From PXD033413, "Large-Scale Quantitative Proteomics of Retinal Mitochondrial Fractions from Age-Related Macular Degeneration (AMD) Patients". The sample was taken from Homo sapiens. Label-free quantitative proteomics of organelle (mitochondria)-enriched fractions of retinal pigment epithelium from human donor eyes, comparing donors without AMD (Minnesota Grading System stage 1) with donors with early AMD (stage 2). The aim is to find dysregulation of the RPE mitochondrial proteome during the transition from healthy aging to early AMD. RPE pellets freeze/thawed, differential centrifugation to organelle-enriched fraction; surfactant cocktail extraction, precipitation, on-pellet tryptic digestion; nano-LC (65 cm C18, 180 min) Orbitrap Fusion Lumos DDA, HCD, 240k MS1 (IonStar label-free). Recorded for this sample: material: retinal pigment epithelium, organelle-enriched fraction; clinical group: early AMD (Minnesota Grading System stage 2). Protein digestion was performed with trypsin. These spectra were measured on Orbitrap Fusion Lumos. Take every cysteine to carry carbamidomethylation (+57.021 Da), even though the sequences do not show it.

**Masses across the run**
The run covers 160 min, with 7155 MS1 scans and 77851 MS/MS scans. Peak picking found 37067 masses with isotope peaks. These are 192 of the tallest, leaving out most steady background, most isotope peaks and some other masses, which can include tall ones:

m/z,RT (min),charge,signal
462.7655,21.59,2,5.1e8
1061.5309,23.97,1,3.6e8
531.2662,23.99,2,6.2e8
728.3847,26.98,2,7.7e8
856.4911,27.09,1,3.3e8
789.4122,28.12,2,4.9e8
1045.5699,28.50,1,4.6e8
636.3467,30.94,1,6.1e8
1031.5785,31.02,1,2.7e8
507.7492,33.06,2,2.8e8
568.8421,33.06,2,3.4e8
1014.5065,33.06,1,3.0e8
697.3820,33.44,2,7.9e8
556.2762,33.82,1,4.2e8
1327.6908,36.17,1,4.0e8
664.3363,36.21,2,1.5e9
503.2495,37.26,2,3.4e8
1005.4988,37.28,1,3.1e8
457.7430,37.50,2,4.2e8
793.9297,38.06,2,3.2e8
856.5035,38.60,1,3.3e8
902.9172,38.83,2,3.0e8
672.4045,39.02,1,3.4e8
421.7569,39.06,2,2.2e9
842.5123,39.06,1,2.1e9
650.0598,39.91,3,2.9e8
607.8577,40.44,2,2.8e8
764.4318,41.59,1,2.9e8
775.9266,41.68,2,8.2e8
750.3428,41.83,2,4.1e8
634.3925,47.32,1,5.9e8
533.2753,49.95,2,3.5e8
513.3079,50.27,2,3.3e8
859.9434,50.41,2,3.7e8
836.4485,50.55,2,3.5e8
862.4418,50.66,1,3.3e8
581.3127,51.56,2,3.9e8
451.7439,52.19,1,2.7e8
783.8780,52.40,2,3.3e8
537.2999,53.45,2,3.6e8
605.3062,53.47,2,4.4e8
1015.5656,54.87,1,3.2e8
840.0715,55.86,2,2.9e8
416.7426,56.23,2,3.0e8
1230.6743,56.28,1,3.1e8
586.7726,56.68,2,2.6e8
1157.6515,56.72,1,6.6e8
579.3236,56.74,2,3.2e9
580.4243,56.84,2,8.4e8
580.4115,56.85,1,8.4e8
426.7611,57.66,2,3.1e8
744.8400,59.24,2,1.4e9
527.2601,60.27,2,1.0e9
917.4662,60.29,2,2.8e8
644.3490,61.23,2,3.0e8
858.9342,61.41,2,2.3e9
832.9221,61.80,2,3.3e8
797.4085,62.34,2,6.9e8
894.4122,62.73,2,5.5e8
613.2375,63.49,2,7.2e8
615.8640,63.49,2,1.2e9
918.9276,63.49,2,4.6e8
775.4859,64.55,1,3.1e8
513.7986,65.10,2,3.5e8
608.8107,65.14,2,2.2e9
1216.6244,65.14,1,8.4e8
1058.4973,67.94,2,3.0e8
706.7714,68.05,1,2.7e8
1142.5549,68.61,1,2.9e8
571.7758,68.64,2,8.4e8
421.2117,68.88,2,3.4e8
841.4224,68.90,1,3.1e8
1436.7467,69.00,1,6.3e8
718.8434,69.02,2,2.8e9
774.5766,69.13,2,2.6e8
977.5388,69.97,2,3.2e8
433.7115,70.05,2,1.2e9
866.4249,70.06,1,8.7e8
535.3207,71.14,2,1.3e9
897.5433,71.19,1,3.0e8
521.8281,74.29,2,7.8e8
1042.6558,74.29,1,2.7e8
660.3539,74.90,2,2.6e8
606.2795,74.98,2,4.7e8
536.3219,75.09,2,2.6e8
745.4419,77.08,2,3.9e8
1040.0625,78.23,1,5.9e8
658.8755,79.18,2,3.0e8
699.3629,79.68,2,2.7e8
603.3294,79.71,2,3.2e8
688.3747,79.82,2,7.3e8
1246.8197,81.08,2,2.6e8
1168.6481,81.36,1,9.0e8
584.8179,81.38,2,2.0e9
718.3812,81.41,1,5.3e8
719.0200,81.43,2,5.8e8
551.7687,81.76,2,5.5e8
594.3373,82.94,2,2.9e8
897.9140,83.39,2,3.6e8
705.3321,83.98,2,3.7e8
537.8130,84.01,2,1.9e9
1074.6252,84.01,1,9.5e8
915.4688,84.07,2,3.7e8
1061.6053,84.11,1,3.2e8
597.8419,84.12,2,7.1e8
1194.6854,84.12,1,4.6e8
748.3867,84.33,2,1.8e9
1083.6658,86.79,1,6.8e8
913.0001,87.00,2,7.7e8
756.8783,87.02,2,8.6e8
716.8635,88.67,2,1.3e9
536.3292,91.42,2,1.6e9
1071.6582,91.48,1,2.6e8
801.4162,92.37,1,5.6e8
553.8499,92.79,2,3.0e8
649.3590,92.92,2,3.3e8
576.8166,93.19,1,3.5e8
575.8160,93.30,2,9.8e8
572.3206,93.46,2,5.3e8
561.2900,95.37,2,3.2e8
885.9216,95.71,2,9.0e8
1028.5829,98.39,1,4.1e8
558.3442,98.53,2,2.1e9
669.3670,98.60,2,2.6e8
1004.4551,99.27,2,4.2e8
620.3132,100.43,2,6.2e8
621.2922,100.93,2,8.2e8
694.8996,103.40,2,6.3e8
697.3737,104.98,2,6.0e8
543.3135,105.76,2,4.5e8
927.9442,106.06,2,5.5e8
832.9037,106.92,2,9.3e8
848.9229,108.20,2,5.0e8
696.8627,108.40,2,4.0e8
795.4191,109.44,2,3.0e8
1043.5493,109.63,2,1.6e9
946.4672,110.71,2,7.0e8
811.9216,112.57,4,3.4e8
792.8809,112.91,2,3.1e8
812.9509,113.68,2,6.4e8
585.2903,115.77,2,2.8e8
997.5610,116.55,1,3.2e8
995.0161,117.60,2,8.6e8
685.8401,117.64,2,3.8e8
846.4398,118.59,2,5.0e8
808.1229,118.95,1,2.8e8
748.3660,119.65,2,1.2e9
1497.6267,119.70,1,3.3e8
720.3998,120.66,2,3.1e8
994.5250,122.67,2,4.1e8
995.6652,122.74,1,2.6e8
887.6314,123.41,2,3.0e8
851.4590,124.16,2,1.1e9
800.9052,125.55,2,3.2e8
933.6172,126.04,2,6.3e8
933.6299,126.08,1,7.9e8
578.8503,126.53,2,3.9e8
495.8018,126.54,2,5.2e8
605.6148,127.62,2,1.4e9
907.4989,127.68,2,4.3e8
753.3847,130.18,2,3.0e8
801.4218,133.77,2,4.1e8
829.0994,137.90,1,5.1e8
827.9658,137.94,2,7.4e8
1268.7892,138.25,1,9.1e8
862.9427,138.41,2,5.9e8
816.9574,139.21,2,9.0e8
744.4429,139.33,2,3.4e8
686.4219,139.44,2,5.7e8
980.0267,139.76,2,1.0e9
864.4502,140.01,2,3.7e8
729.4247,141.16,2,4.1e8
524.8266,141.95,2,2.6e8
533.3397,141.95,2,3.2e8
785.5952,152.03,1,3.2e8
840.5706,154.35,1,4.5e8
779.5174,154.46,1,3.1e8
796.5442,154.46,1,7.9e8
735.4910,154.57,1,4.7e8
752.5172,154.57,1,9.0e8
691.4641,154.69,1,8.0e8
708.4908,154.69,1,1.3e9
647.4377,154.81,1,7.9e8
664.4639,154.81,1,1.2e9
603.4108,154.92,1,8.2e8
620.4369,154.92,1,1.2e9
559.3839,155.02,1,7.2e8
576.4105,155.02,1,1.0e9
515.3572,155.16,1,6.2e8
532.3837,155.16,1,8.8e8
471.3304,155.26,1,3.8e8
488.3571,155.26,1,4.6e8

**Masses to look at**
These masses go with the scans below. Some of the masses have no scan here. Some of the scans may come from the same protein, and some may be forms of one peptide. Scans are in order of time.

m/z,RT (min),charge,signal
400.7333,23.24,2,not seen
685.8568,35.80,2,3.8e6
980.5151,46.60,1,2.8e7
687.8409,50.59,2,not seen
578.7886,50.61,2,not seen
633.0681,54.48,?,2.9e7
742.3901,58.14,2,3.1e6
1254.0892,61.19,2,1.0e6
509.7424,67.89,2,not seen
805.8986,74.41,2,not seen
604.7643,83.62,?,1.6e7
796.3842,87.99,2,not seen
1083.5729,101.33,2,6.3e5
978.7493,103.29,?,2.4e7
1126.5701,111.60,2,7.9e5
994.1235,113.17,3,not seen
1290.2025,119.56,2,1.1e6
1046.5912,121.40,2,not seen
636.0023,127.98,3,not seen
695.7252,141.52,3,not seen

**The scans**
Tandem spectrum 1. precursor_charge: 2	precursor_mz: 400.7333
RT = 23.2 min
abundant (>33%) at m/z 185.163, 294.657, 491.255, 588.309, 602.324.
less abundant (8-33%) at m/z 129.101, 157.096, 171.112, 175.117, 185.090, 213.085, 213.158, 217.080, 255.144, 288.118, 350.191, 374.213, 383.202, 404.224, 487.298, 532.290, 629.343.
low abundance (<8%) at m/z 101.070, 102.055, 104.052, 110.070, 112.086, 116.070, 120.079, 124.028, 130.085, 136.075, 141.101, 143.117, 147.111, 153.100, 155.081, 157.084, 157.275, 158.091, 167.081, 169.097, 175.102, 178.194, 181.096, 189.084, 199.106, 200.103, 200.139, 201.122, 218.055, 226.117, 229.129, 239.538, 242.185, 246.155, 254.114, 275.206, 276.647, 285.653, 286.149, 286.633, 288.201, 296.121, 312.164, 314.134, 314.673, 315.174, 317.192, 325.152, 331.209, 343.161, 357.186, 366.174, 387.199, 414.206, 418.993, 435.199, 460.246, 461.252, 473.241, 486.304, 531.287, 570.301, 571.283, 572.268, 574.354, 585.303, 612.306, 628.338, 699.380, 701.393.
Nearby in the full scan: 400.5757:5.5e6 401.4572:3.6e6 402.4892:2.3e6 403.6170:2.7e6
Peptide: VLPSSAAR
Chance of being right: 99%
From: Sodium/iodide cotransporter (SLC5A5, Q92911)
Fragment annotation: 112.086 = immonium R-17; 157.096 = internal PS-28; 158.091 = y1-17; 167.081 = internal PS-18; 175.117 = y1; 185.090 = internal PS; 185.163 = a2; 213.158 = b2; 229.129 = y2-17; 246.155 = y2; 285.653 = y6-18^2+; 294.657 = y6^2+; 317.192 = y3; 343.161 = internal PSSA; 387.199 = y4-17; 404.224 = y4; 473.241 = y5-18; 491.255 = y5; 570.301 = y6-18; 571.283 = y6-17; 588.309 = y6; 701.393 = y7

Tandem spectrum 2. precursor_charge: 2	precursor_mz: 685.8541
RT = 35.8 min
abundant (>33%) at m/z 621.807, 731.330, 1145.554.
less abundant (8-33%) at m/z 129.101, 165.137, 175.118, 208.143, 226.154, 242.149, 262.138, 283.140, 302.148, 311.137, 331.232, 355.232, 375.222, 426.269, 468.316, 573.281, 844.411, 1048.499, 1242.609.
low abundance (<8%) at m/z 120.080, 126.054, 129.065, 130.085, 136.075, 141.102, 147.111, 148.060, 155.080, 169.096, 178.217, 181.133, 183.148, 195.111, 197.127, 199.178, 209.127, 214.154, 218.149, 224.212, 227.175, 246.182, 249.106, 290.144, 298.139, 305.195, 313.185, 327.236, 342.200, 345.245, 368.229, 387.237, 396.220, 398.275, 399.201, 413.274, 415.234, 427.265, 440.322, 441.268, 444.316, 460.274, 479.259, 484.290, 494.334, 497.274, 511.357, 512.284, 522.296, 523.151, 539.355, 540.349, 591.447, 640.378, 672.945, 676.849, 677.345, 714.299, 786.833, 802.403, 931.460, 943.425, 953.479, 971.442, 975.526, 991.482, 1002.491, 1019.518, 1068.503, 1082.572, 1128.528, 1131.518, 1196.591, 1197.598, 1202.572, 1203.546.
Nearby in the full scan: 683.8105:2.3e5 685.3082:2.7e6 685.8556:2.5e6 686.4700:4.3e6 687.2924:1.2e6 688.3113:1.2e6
Peptide: KPPGFLPTNEDR
Chance of being right: 99%
From: Sodium/iodide cotransporter (SLC5A5, Q92911)
Fragment annotation: 120.080 = immonium F; 155.080 = internal PG; 175.118 = y1; 195.111 = internal PP; 208.143 = b2-18; 209.127 = b2-17; 226.154 = b2; 290.144 = y2; 302.148 = internal PGF; 305.195 = b3-18; 399.201 = internal PPGF; 415.234 = internal PGFL; 512.284 = internal PPGFL; 573.281 = y10^2+; 621.807 = y11^2+; 640.378 = b6; 676.849 = precursor-18^2+; 677.345 = precursor-17^2+; 714.299 = y6-17; 731.330 = y6; 844.411 = y7; 991.482 = y8; 1048.499 = y9; 1128.528 = y10-17; 1145.554 = y10; 1196.591 = b11; 1197.598 = b11 13C; 1242.609 = y11

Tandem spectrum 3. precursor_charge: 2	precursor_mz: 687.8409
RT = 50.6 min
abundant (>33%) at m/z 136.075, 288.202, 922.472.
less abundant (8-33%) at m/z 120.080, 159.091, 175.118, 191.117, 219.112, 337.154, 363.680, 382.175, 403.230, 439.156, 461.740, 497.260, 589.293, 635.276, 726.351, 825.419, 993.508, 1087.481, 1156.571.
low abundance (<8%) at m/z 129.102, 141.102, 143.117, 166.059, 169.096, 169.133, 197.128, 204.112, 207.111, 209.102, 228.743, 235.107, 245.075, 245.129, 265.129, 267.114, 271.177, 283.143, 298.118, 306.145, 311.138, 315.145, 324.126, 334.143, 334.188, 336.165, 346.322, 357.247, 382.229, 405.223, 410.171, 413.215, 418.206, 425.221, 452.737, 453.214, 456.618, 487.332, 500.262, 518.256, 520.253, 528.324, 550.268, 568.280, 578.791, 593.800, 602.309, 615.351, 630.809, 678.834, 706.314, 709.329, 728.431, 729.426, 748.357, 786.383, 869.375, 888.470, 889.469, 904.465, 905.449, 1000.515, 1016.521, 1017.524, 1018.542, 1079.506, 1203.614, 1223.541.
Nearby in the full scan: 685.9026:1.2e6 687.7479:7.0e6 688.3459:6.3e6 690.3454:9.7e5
Peptide: AFYAPVHADDLR
Chance of being right: 99%
From: Solute carrier family 12 member 2 (SLC12A2, P55011)
Fragment annotation: 120.080 = immonium F; 136.075 = immonium Y; 141.102 = internal AP-28; 169.096 = internal AP; 169.133 = internal PV-28; 175.118 = y1; 191.117 = a2; 197.128 = internal PV; 207.111 = internal YA-28; 209.102 = internal HA; 219.112 = b2; 235.107 = internal YA; 271.177 = y2-17; 283.143 = internal FY-28; 288.202 = y2; 311.138 = internal FY; 334.188 = internal PVH; 363.680 = y6^2+; 382.175 = b3; 403.230 = y3; 405.223 = internal APVH; 413.215 = y7^2+; 425.221 = a4; 439.156 = internal HADD; 452.737 = y8-18^2+; 453.214 = b4; 461.740 = y8^2+; 497.260 = y9^2+; 518.256 = y4; 520.253 = internal PVHAD; 550.268 = b5; 578.791 = y10^2+; 589.293 = y5; 635.276 = internal PVHADD; 678.834 = precursor-18^2+; 709.329 = y6-17; 726.351 = y6; 825.419 = y7; 904.465 = y8-18; 905.449 = y8-17; 922.472 = y8; 993.508 = y9; 1087.481 = b10; 1156.571 = y10

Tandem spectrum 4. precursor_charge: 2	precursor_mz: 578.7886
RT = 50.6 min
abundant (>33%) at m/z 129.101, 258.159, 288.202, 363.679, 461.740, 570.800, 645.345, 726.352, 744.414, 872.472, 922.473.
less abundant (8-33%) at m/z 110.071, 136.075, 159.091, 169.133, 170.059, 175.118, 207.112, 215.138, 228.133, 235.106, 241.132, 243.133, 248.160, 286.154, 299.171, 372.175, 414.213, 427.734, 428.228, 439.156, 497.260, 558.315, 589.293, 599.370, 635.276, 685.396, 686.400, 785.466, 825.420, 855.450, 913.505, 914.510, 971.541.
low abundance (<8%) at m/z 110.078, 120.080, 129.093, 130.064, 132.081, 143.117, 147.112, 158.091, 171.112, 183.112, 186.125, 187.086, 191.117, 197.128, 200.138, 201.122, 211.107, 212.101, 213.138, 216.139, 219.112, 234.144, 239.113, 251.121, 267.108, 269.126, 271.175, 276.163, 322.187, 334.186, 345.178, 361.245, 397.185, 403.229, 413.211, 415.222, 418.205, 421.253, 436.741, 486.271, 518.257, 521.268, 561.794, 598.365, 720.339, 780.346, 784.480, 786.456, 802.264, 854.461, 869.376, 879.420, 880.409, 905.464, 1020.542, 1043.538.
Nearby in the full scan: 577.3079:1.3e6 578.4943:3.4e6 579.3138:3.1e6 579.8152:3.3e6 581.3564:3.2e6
Relative to scan 3, the neutral mass is about 218.10 Da lighter. The peaks in common include scan 3's y5, y6, y6^2+, y7, y7^2+, y8, y8^2+ and y9^2+. Moved by the same mass: scan 3's b4 to 235.106 (b2 here), b10 to 869.376 (b8 here).
Peptide: YAPVHADDLR
Chance of being right: 99%
From: Solute carrier family 12 member 2 (SLC12A2, P55011)
Fragment annotation: 110.071 = immonium H; 136.075 = immonium Y; 158.091 = y1-17; 175.118 = y1; 207.112 = a2; 235.106 = b2; 271.175 = y2-17; 288.202 = y2; 334.186 = internal PVH; 363.679 = y6^2+; 403.229 = y3; 413.211 = y7^2+; 439.156 = internal HADD; 461.740 = y8^2+; 497.260 = y9^2+; 518.257 = y4; 589.293 = y5; 635.276 = internal PVHADD; 726.352 = y6; 825.420 = y7; 869.376 = b8; 922.473 = y8

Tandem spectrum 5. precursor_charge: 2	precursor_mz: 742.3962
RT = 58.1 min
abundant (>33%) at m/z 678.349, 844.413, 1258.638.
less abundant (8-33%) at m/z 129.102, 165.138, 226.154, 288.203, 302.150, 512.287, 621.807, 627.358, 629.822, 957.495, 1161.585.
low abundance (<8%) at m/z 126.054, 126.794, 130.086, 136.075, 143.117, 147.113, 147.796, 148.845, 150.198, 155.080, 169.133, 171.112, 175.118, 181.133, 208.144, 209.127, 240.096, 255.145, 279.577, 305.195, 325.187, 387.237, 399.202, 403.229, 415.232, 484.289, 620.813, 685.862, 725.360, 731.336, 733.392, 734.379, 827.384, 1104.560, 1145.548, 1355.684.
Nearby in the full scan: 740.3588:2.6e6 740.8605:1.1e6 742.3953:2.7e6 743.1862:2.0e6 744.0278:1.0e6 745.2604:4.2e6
Relative to scan 2, this peptide measures about 113.08 Da heavier. The peaks in common include scan 2's b2. Moved by the same mass: scan 2's y1 to 288.203 (y2 here), y2 to 403.229 (y3 here), y6 to 844.413 (y7 here), y7 to 957.495 (y8 here), y8 to 1104.560 (y9 here).
Peptide: KPPGFLPTNEDRL
Chance of being right: 99%
From: Sodium/iodide cotransporter (SLC5A5, Q92911)
Fragment annotation: 155.080 = internal PG; 208.144 = b2-18; 209.127 = b2-17; 226.154 = b2; 288.203 = y2; 302.150 = internal PGF; 305.195 = b3-18; 399.202 = internal PPGF; 403.229 = y3; 415.232 = internal PGFL; 512.287 = internal PPGFL; 620.813 = y11-18^2+; 629.822 = y11^2+; 678.349 = y12^2+; 733.392 = precursor-18^2+; 827.384 = y7-17; 844.413 = y7; 957.495 = y8; 1104.560 = y9; 1161.585 = y10; 1258.638 = y11; 1355.684 = y12

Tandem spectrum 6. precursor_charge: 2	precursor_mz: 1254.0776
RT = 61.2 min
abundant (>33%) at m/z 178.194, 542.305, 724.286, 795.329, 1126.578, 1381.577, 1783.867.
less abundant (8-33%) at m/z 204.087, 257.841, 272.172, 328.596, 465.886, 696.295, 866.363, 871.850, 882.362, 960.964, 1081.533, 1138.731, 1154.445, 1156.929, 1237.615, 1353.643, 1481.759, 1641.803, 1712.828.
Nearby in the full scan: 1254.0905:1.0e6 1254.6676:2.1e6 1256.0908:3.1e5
Peptide: DDDGALHAACQVQPSATLDAAQPR
Chance of being right: 90%
From: Extracellular superoxide dismutase [Cu-Zn] (SOD3, P08294)
Fragment annotation: 272.172 = y2; 542.305 = y5; 696.295 = a7; 724.286 = b7; 795.329 = b8; 866.363 = b9; 960.964 = y18^2+; 1081.533 = y21^2+; 1126.578 = y11; 1154.445 = b11; 1237.615 = y12-17; 1381.577 = b13; 1481.759 = y14; 1641.803 = y15; 1712.828 = y16; 1783.867 = y17

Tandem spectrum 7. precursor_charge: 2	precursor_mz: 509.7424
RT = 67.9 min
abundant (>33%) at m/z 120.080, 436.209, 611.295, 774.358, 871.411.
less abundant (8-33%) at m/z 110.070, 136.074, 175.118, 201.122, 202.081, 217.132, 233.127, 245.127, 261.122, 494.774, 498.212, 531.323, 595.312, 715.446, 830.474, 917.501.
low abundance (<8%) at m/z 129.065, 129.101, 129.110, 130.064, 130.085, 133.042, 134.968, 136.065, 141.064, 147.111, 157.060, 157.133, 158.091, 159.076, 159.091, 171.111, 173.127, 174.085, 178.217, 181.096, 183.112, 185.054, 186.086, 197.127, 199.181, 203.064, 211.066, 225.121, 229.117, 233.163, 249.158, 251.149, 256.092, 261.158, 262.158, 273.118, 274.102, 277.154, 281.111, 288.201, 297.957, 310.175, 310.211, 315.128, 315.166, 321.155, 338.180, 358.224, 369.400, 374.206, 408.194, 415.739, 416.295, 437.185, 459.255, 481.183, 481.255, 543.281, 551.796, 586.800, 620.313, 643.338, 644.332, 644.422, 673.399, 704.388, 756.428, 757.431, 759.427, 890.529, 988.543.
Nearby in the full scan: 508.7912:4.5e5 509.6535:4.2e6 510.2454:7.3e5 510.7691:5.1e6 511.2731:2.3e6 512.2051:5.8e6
Peptide: FPYLCYR
Chance of being right: 99%
From: Sodium- and chloride-dependent glycine transporter 1 (SLC6A9, P48067)
Fragment annotation: 120.080 = immonium F; 133.042 = immonium C(cam); 136.074 = immonium Y; 158.091 = y1-17; 175.118 = y1; 217.132 = a2; 233.127 = internal PY-28; 245.127 = b2; 249.158 = internal YL-28; 261.122 = internal PY; 277.154 = internal YL; 321.155 = y2-17; 338.180 = y2; 374.206 = internal PYL; 408.194 = b3; 436.209 = y6^2+; 437.185 = internal YLC; 481.183 = y3-17; 498.212 = y3; 611.295 = y4; 774.358 = y5; 871.411 = y6

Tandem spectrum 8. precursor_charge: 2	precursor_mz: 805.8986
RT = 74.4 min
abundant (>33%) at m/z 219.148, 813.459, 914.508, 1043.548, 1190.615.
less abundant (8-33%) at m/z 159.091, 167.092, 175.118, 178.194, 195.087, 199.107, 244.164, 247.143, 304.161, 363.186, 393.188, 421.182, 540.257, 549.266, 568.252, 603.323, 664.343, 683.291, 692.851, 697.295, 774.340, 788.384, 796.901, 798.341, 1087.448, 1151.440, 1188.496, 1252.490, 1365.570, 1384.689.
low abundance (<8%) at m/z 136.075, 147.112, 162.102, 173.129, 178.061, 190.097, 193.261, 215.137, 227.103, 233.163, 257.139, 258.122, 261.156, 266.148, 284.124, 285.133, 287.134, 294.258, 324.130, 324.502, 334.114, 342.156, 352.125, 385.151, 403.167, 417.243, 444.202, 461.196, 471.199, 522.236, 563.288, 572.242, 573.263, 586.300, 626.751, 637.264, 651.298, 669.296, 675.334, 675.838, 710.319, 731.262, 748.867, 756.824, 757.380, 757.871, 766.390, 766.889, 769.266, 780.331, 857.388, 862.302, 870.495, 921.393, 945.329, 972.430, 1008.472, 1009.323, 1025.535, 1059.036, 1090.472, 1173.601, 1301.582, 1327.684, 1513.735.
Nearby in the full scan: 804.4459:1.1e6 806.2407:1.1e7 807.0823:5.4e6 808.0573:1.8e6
Peptide: PEGHFETPIWIER
Chance of being right: 99%
From: Neutral alpha-glucosidase AB (GANAB, Q14697)
Fragment annotation: 159.091 = immonium W; 167.092 = internal GH-28; 175.118 = y1; 195.087 = internal GH; 199.107 = a2; 227.103 = b2; 257.139 = internal HF-28; 284.124 = b3; 285.133 = internal HF; 287.134 = y2-17; 304.161 = y2; 324.130 = internal EGH; 342.156 = internal GHF; 393.188 = a4; 403.167 = b4-18; 417.243 = y3; 421.182 = b4; 471.199 = internal EGHF; 540.257 = a5; 568.252 = b5; 586.300 = y4-17; 603.323 = y4; 664.343 = y10^2+; 669.296 = a6; 692.851 = y11^2+; 697.295 = b6; 748.867 = y12-17^2+; 757.380 = y12^2+; 780.331 = b7-18; 796.901 = precursor-18^2+; 798.341 = b7; 813.459 = y6; 914.508 = y7; 1008.472 = b9; 1025.535 = y8-18; 1043.548 = y8; 1173.601 = y9-17; 1190.615 = y9; 1327.684 = y10; 1384.689 = y11; 1513.735 = y12

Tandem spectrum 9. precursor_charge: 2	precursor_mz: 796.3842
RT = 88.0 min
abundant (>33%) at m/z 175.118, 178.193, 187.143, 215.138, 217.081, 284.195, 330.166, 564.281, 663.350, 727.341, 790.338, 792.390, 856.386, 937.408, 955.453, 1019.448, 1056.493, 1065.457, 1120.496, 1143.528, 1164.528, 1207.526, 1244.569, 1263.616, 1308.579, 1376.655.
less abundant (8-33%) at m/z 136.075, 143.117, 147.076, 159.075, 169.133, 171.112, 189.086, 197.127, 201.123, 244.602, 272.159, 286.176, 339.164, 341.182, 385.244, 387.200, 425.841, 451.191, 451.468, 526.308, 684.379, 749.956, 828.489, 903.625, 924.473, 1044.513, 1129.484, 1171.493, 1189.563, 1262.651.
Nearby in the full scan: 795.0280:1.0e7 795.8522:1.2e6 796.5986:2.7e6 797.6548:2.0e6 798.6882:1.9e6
Peptide: LGLTSTYEYLEM(ox)R
Chance of being right: 99%
From: Sodium/iodide cotransporter (SLC5A5, Q92911)
Fragment annotation: 136.075 = immonium Y; 143.117 = a2; 171.112 = b2; 175.118 = y1; 272.159 = internal GLT; 284.195 = b3; 385.244 = b4; 387.200 = y3-64; 451.191 = y3; 564.281 = y4; 727.341 = y5; 792.390 = y6-64; 856.386 = y6; 955.453 = y7-64; 1019.448 = y7; 1056.493 = y8-64; 1120.496 = y8; 1143.528 = y9-64; 1207.526 = y9; 1244.569 = y10-64; 1308.579 = y10

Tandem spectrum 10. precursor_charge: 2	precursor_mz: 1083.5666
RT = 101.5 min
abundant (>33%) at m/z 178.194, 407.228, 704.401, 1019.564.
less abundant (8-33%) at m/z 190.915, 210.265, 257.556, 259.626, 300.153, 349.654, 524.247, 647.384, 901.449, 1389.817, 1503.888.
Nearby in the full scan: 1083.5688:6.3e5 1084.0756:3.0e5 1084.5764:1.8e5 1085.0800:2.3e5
Peptide: LEQEYNASVILTTPTVPYK
Chance of being right: 60%
From: Translation factor GUF1, mitochondrial (GUF1, Q8N442), if the peptide is right
Fragment annotation: 300.153 = internal TTP; 407.228 = y3; 704.401 = y6; 1019.564 = y9; 1389.817 = y13

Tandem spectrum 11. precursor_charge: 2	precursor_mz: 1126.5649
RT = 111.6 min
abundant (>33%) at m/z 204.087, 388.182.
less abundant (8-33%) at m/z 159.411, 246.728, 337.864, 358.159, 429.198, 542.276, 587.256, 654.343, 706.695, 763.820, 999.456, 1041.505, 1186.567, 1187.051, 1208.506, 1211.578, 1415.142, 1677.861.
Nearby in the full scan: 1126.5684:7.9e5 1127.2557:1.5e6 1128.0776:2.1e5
Peptide: EEVAILDDNLVKGPEELPTGN
Chance of being right: 90%
From: Sodium/iodide cotransporter (SLC5A5, Q92911)
Fragment annotation: 358.159 = b3; 388.182 = y4; 429.198 = b4; 542.276 = b5; 999.456 = b9; 1041.505 = y10

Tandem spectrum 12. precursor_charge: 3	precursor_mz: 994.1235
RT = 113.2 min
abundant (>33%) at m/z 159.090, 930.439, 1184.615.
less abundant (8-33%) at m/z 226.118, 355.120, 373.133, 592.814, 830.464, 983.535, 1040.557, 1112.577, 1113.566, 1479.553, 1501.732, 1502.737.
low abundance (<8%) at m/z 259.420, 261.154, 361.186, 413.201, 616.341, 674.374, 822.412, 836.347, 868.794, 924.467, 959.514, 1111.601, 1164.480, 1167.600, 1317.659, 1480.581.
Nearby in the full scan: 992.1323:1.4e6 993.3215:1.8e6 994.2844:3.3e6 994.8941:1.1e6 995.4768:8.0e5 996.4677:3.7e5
Peptide: VEM(ox)GTSSQNDVDMSWIPQETLNQINK
Chance of being right: 80%
Other candidates: VEMGTSSQNDVDM(ox)SWIPQETLNQINK, 5%
Same sequence; the site is what is uncertain.
From: Translocon-associated protein subunit alpha (SSR1, P43307)
Fragment annotation for the leading candidate: 159.090 = immonium W; 261.154 = y2; 592.814 = y10^2+; 616.341 = y5; 830.464 = y7; 836.347 = b8; 959.514 = y8; 1164.480 = b11; 1167.600 = y10-17; 1184.615 = y10; 1479.553 = b14-18; 1480.581 = b14-17

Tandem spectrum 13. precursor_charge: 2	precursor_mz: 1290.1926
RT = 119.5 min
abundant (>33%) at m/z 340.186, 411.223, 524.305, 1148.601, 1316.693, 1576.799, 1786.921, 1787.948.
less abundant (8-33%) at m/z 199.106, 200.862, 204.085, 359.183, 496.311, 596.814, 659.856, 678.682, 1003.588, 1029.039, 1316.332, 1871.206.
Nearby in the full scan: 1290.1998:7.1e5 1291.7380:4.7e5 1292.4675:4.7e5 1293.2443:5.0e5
Peptide: LPELAPTAPLPYPAPEASGPPAVAPR
Chance of being right: 60%
From: Vacuolar protein sorting-associated protein 37B (VPS37B, Q9H9H4), if the peptide is right
Fragment annotation: 199.106 = internal PT; 340.186 = b3; 411.223 = internal PELA; 496.311 = a5; 524.305 = b5; 1003.588 = b10; 1148.601 = y12; 1316.693 = y14; 1576.799 = y16; 1786.921 = y18

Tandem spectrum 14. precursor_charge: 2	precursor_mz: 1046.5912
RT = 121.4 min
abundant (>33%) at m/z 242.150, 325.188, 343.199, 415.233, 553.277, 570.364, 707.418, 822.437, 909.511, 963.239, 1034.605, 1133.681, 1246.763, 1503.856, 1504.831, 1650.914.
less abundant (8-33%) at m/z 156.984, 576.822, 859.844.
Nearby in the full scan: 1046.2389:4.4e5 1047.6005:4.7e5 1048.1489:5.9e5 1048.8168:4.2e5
Peptide: IQTVFEQLVLVDHPNIVK
Chance of being right: 99%
From: Nuclear receptor-binding protein 2 (NRBP2, Q9NSY0)
Fragment annotation: 242.150 = b2; 325.188 = b3-18; 343.199 = b3; 570.364 = y5; 707.418 = y6; 822.437 = y7; 1034.605 = y9; 1133.681 = y10; 1246.763 = y11; 1503.856 = y13; 1504.831 = b13-18; 1650.914 = y14

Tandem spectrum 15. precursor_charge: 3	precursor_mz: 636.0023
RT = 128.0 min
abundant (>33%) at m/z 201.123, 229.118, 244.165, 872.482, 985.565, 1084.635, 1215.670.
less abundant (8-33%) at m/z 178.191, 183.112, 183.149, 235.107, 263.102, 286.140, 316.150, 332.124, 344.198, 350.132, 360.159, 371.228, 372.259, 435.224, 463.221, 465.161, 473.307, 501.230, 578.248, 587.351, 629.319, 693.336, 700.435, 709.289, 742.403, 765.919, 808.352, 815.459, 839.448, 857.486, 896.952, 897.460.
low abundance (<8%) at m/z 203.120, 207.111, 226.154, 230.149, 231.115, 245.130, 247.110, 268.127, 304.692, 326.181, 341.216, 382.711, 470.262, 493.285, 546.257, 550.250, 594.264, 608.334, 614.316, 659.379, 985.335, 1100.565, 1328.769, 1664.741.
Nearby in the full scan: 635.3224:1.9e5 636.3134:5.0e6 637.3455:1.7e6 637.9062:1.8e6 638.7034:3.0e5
Peptide: IDFSDIMVLGDINTKPK
Chance of being right: 99%
From: Solute carrier family 12 member 2 (SLC12A2, P55011)
Fragment annotation: 201.123 = a2; 203.120 = internal MV-28; 207.111 = internal FS-28; 226.154 = y2-18; 229.118 = b2; 230.149 = internal TK; 231.115 = internal MV; 235.107 = internal FS; 244.165 = y2; 245.130 = internal IM; 263.102 = internal DF; 286.140 = internal LGD; 316.150 = internal SDI; 332.124 = internal DFS-18; 344.198 = internal IMV; 350.132 = internal DFS; 360.159 = internal DIM; 372.259 = y3; 435.224 = a4; 463.221 = b4; 465.161 = internal DFSD; 473.307 = y4; 493.285 = y9^2+; 550.250 = a5; 578.248 = b5; 587.351 = y5; 608.334 = y11^2+; 700.435 = y6; 765.919 = y14^2+; 815.459 = y7; 839.448 = y15^2+; 872.482 = y8; 896.952 = y16^2+; 897.460 = y16^2+ 13C; 985.565 = y9; 1084.635 = y10; 1215.670 = y11; 1328.769 = y12

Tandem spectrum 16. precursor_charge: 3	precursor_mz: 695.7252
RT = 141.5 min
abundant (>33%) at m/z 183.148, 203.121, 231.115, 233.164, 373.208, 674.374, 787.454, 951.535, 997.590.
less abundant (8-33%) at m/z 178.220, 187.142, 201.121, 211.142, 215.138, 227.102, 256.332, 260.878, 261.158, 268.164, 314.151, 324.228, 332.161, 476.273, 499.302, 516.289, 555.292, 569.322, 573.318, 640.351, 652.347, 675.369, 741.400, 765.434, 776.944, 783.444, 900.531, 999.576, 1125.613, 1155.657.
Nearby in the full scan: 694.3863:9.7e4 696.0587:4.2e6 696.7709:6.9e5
Peptide: VMTIAPGLFGTPLLTSLPEK
Chance of being right: 99%
From: 3-hydroxyacyl-CoA dehydrogenase type-2 (HSD17B10, Q99714)
Fragment annotation: 183.148 = internal PL-28; 187.142 = internal TI-28; 201.121 = internal SL; 203.121 = a2; 211.142 = internal PL; 215.138 = internal TI; 227.102 = internal PE; 231.115 = b2; 233.164 = internal LF-28; 261.158 = internal LF; 268.164 = internal PGL; 314.151 = b3-18; 324.228 = internal PLL; 332.161 = b3; 373.208 = y3; 499.302 = y9^2+; 516.289 = b5; 569.322 = y11-18^2+; 573.318 = y5; 652.347 = b7-18; 674.374 = y6; 765.434 = b8-18; 776.944 = y15-17^2+; 783.444 = b8; 787.454 = y7; 900.531 = y8; 997.590 = y9; 1155.657 = y11

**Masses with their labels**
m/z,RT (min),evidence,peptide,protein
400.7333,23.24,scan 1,VLPSSAAR,SLC5A5
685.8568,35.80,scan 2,KPPGFLPTNEDR,SLC5A5
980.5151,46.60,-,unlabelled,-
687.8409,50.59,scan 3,AFYAPVHADDLR,SLC12A2
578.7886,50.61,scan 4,YAPVHADDLR,SLC12A2
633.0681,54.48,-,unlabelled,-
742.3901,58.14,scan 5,KPPGFLPTNEDRL,SLC5A5
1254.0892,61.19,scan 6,DDDGALHAACQVQPSATLDAAQPR,SOD3
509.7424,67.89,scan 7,FPYLCYR,SLC6A9
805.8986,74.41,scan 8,PEGHFETPIWIER,GANAB
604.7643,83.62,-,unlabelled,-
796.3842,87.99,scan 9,LGLTSTYEYLEM(ox)R,SLC5A5
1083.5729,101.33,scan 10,LEQEYNASVILTTPTVPYK (uncertain),"GUF1, if the peptide is right"
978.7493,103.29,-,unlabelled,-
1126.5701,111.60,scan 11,EEVAILDDNLVKGPEELPTGN,SLC5A5
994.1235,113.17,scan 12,VEM(ox)GTSSQNDVDMSWIPQETLNQINK (site uncertain),SSR1
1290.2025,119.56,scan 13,LPELAPTAPLPYPAPEASGPPAVAPR (uncertain),"VPS37B, if the peptide is right"
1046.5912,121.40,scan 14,IQTVFEQLVLVDHPNIVK,NRBP2
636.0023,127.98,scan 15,IDFSDIMVLGDINTKPK,SLC12A2
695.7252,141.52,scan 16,VMTIAPGLFGTPLLTSLPEK,HSD17B10

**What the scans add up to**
- Scans 1, 2, 5, 9 and 11: 5 peptides of Sodium/iodide cotransporter (SLC5A5, Q92911). These scans cover residues 112-124, 475-482, 578-598 and 600-612 of its 643 residues.
- Scans 3, 4 and 15: 3 peptides of Solute carrier family 12 member 2 (SLC12A2, P55011). These scans cover residues 853-864 and 1081-1097 of its 1212 residues.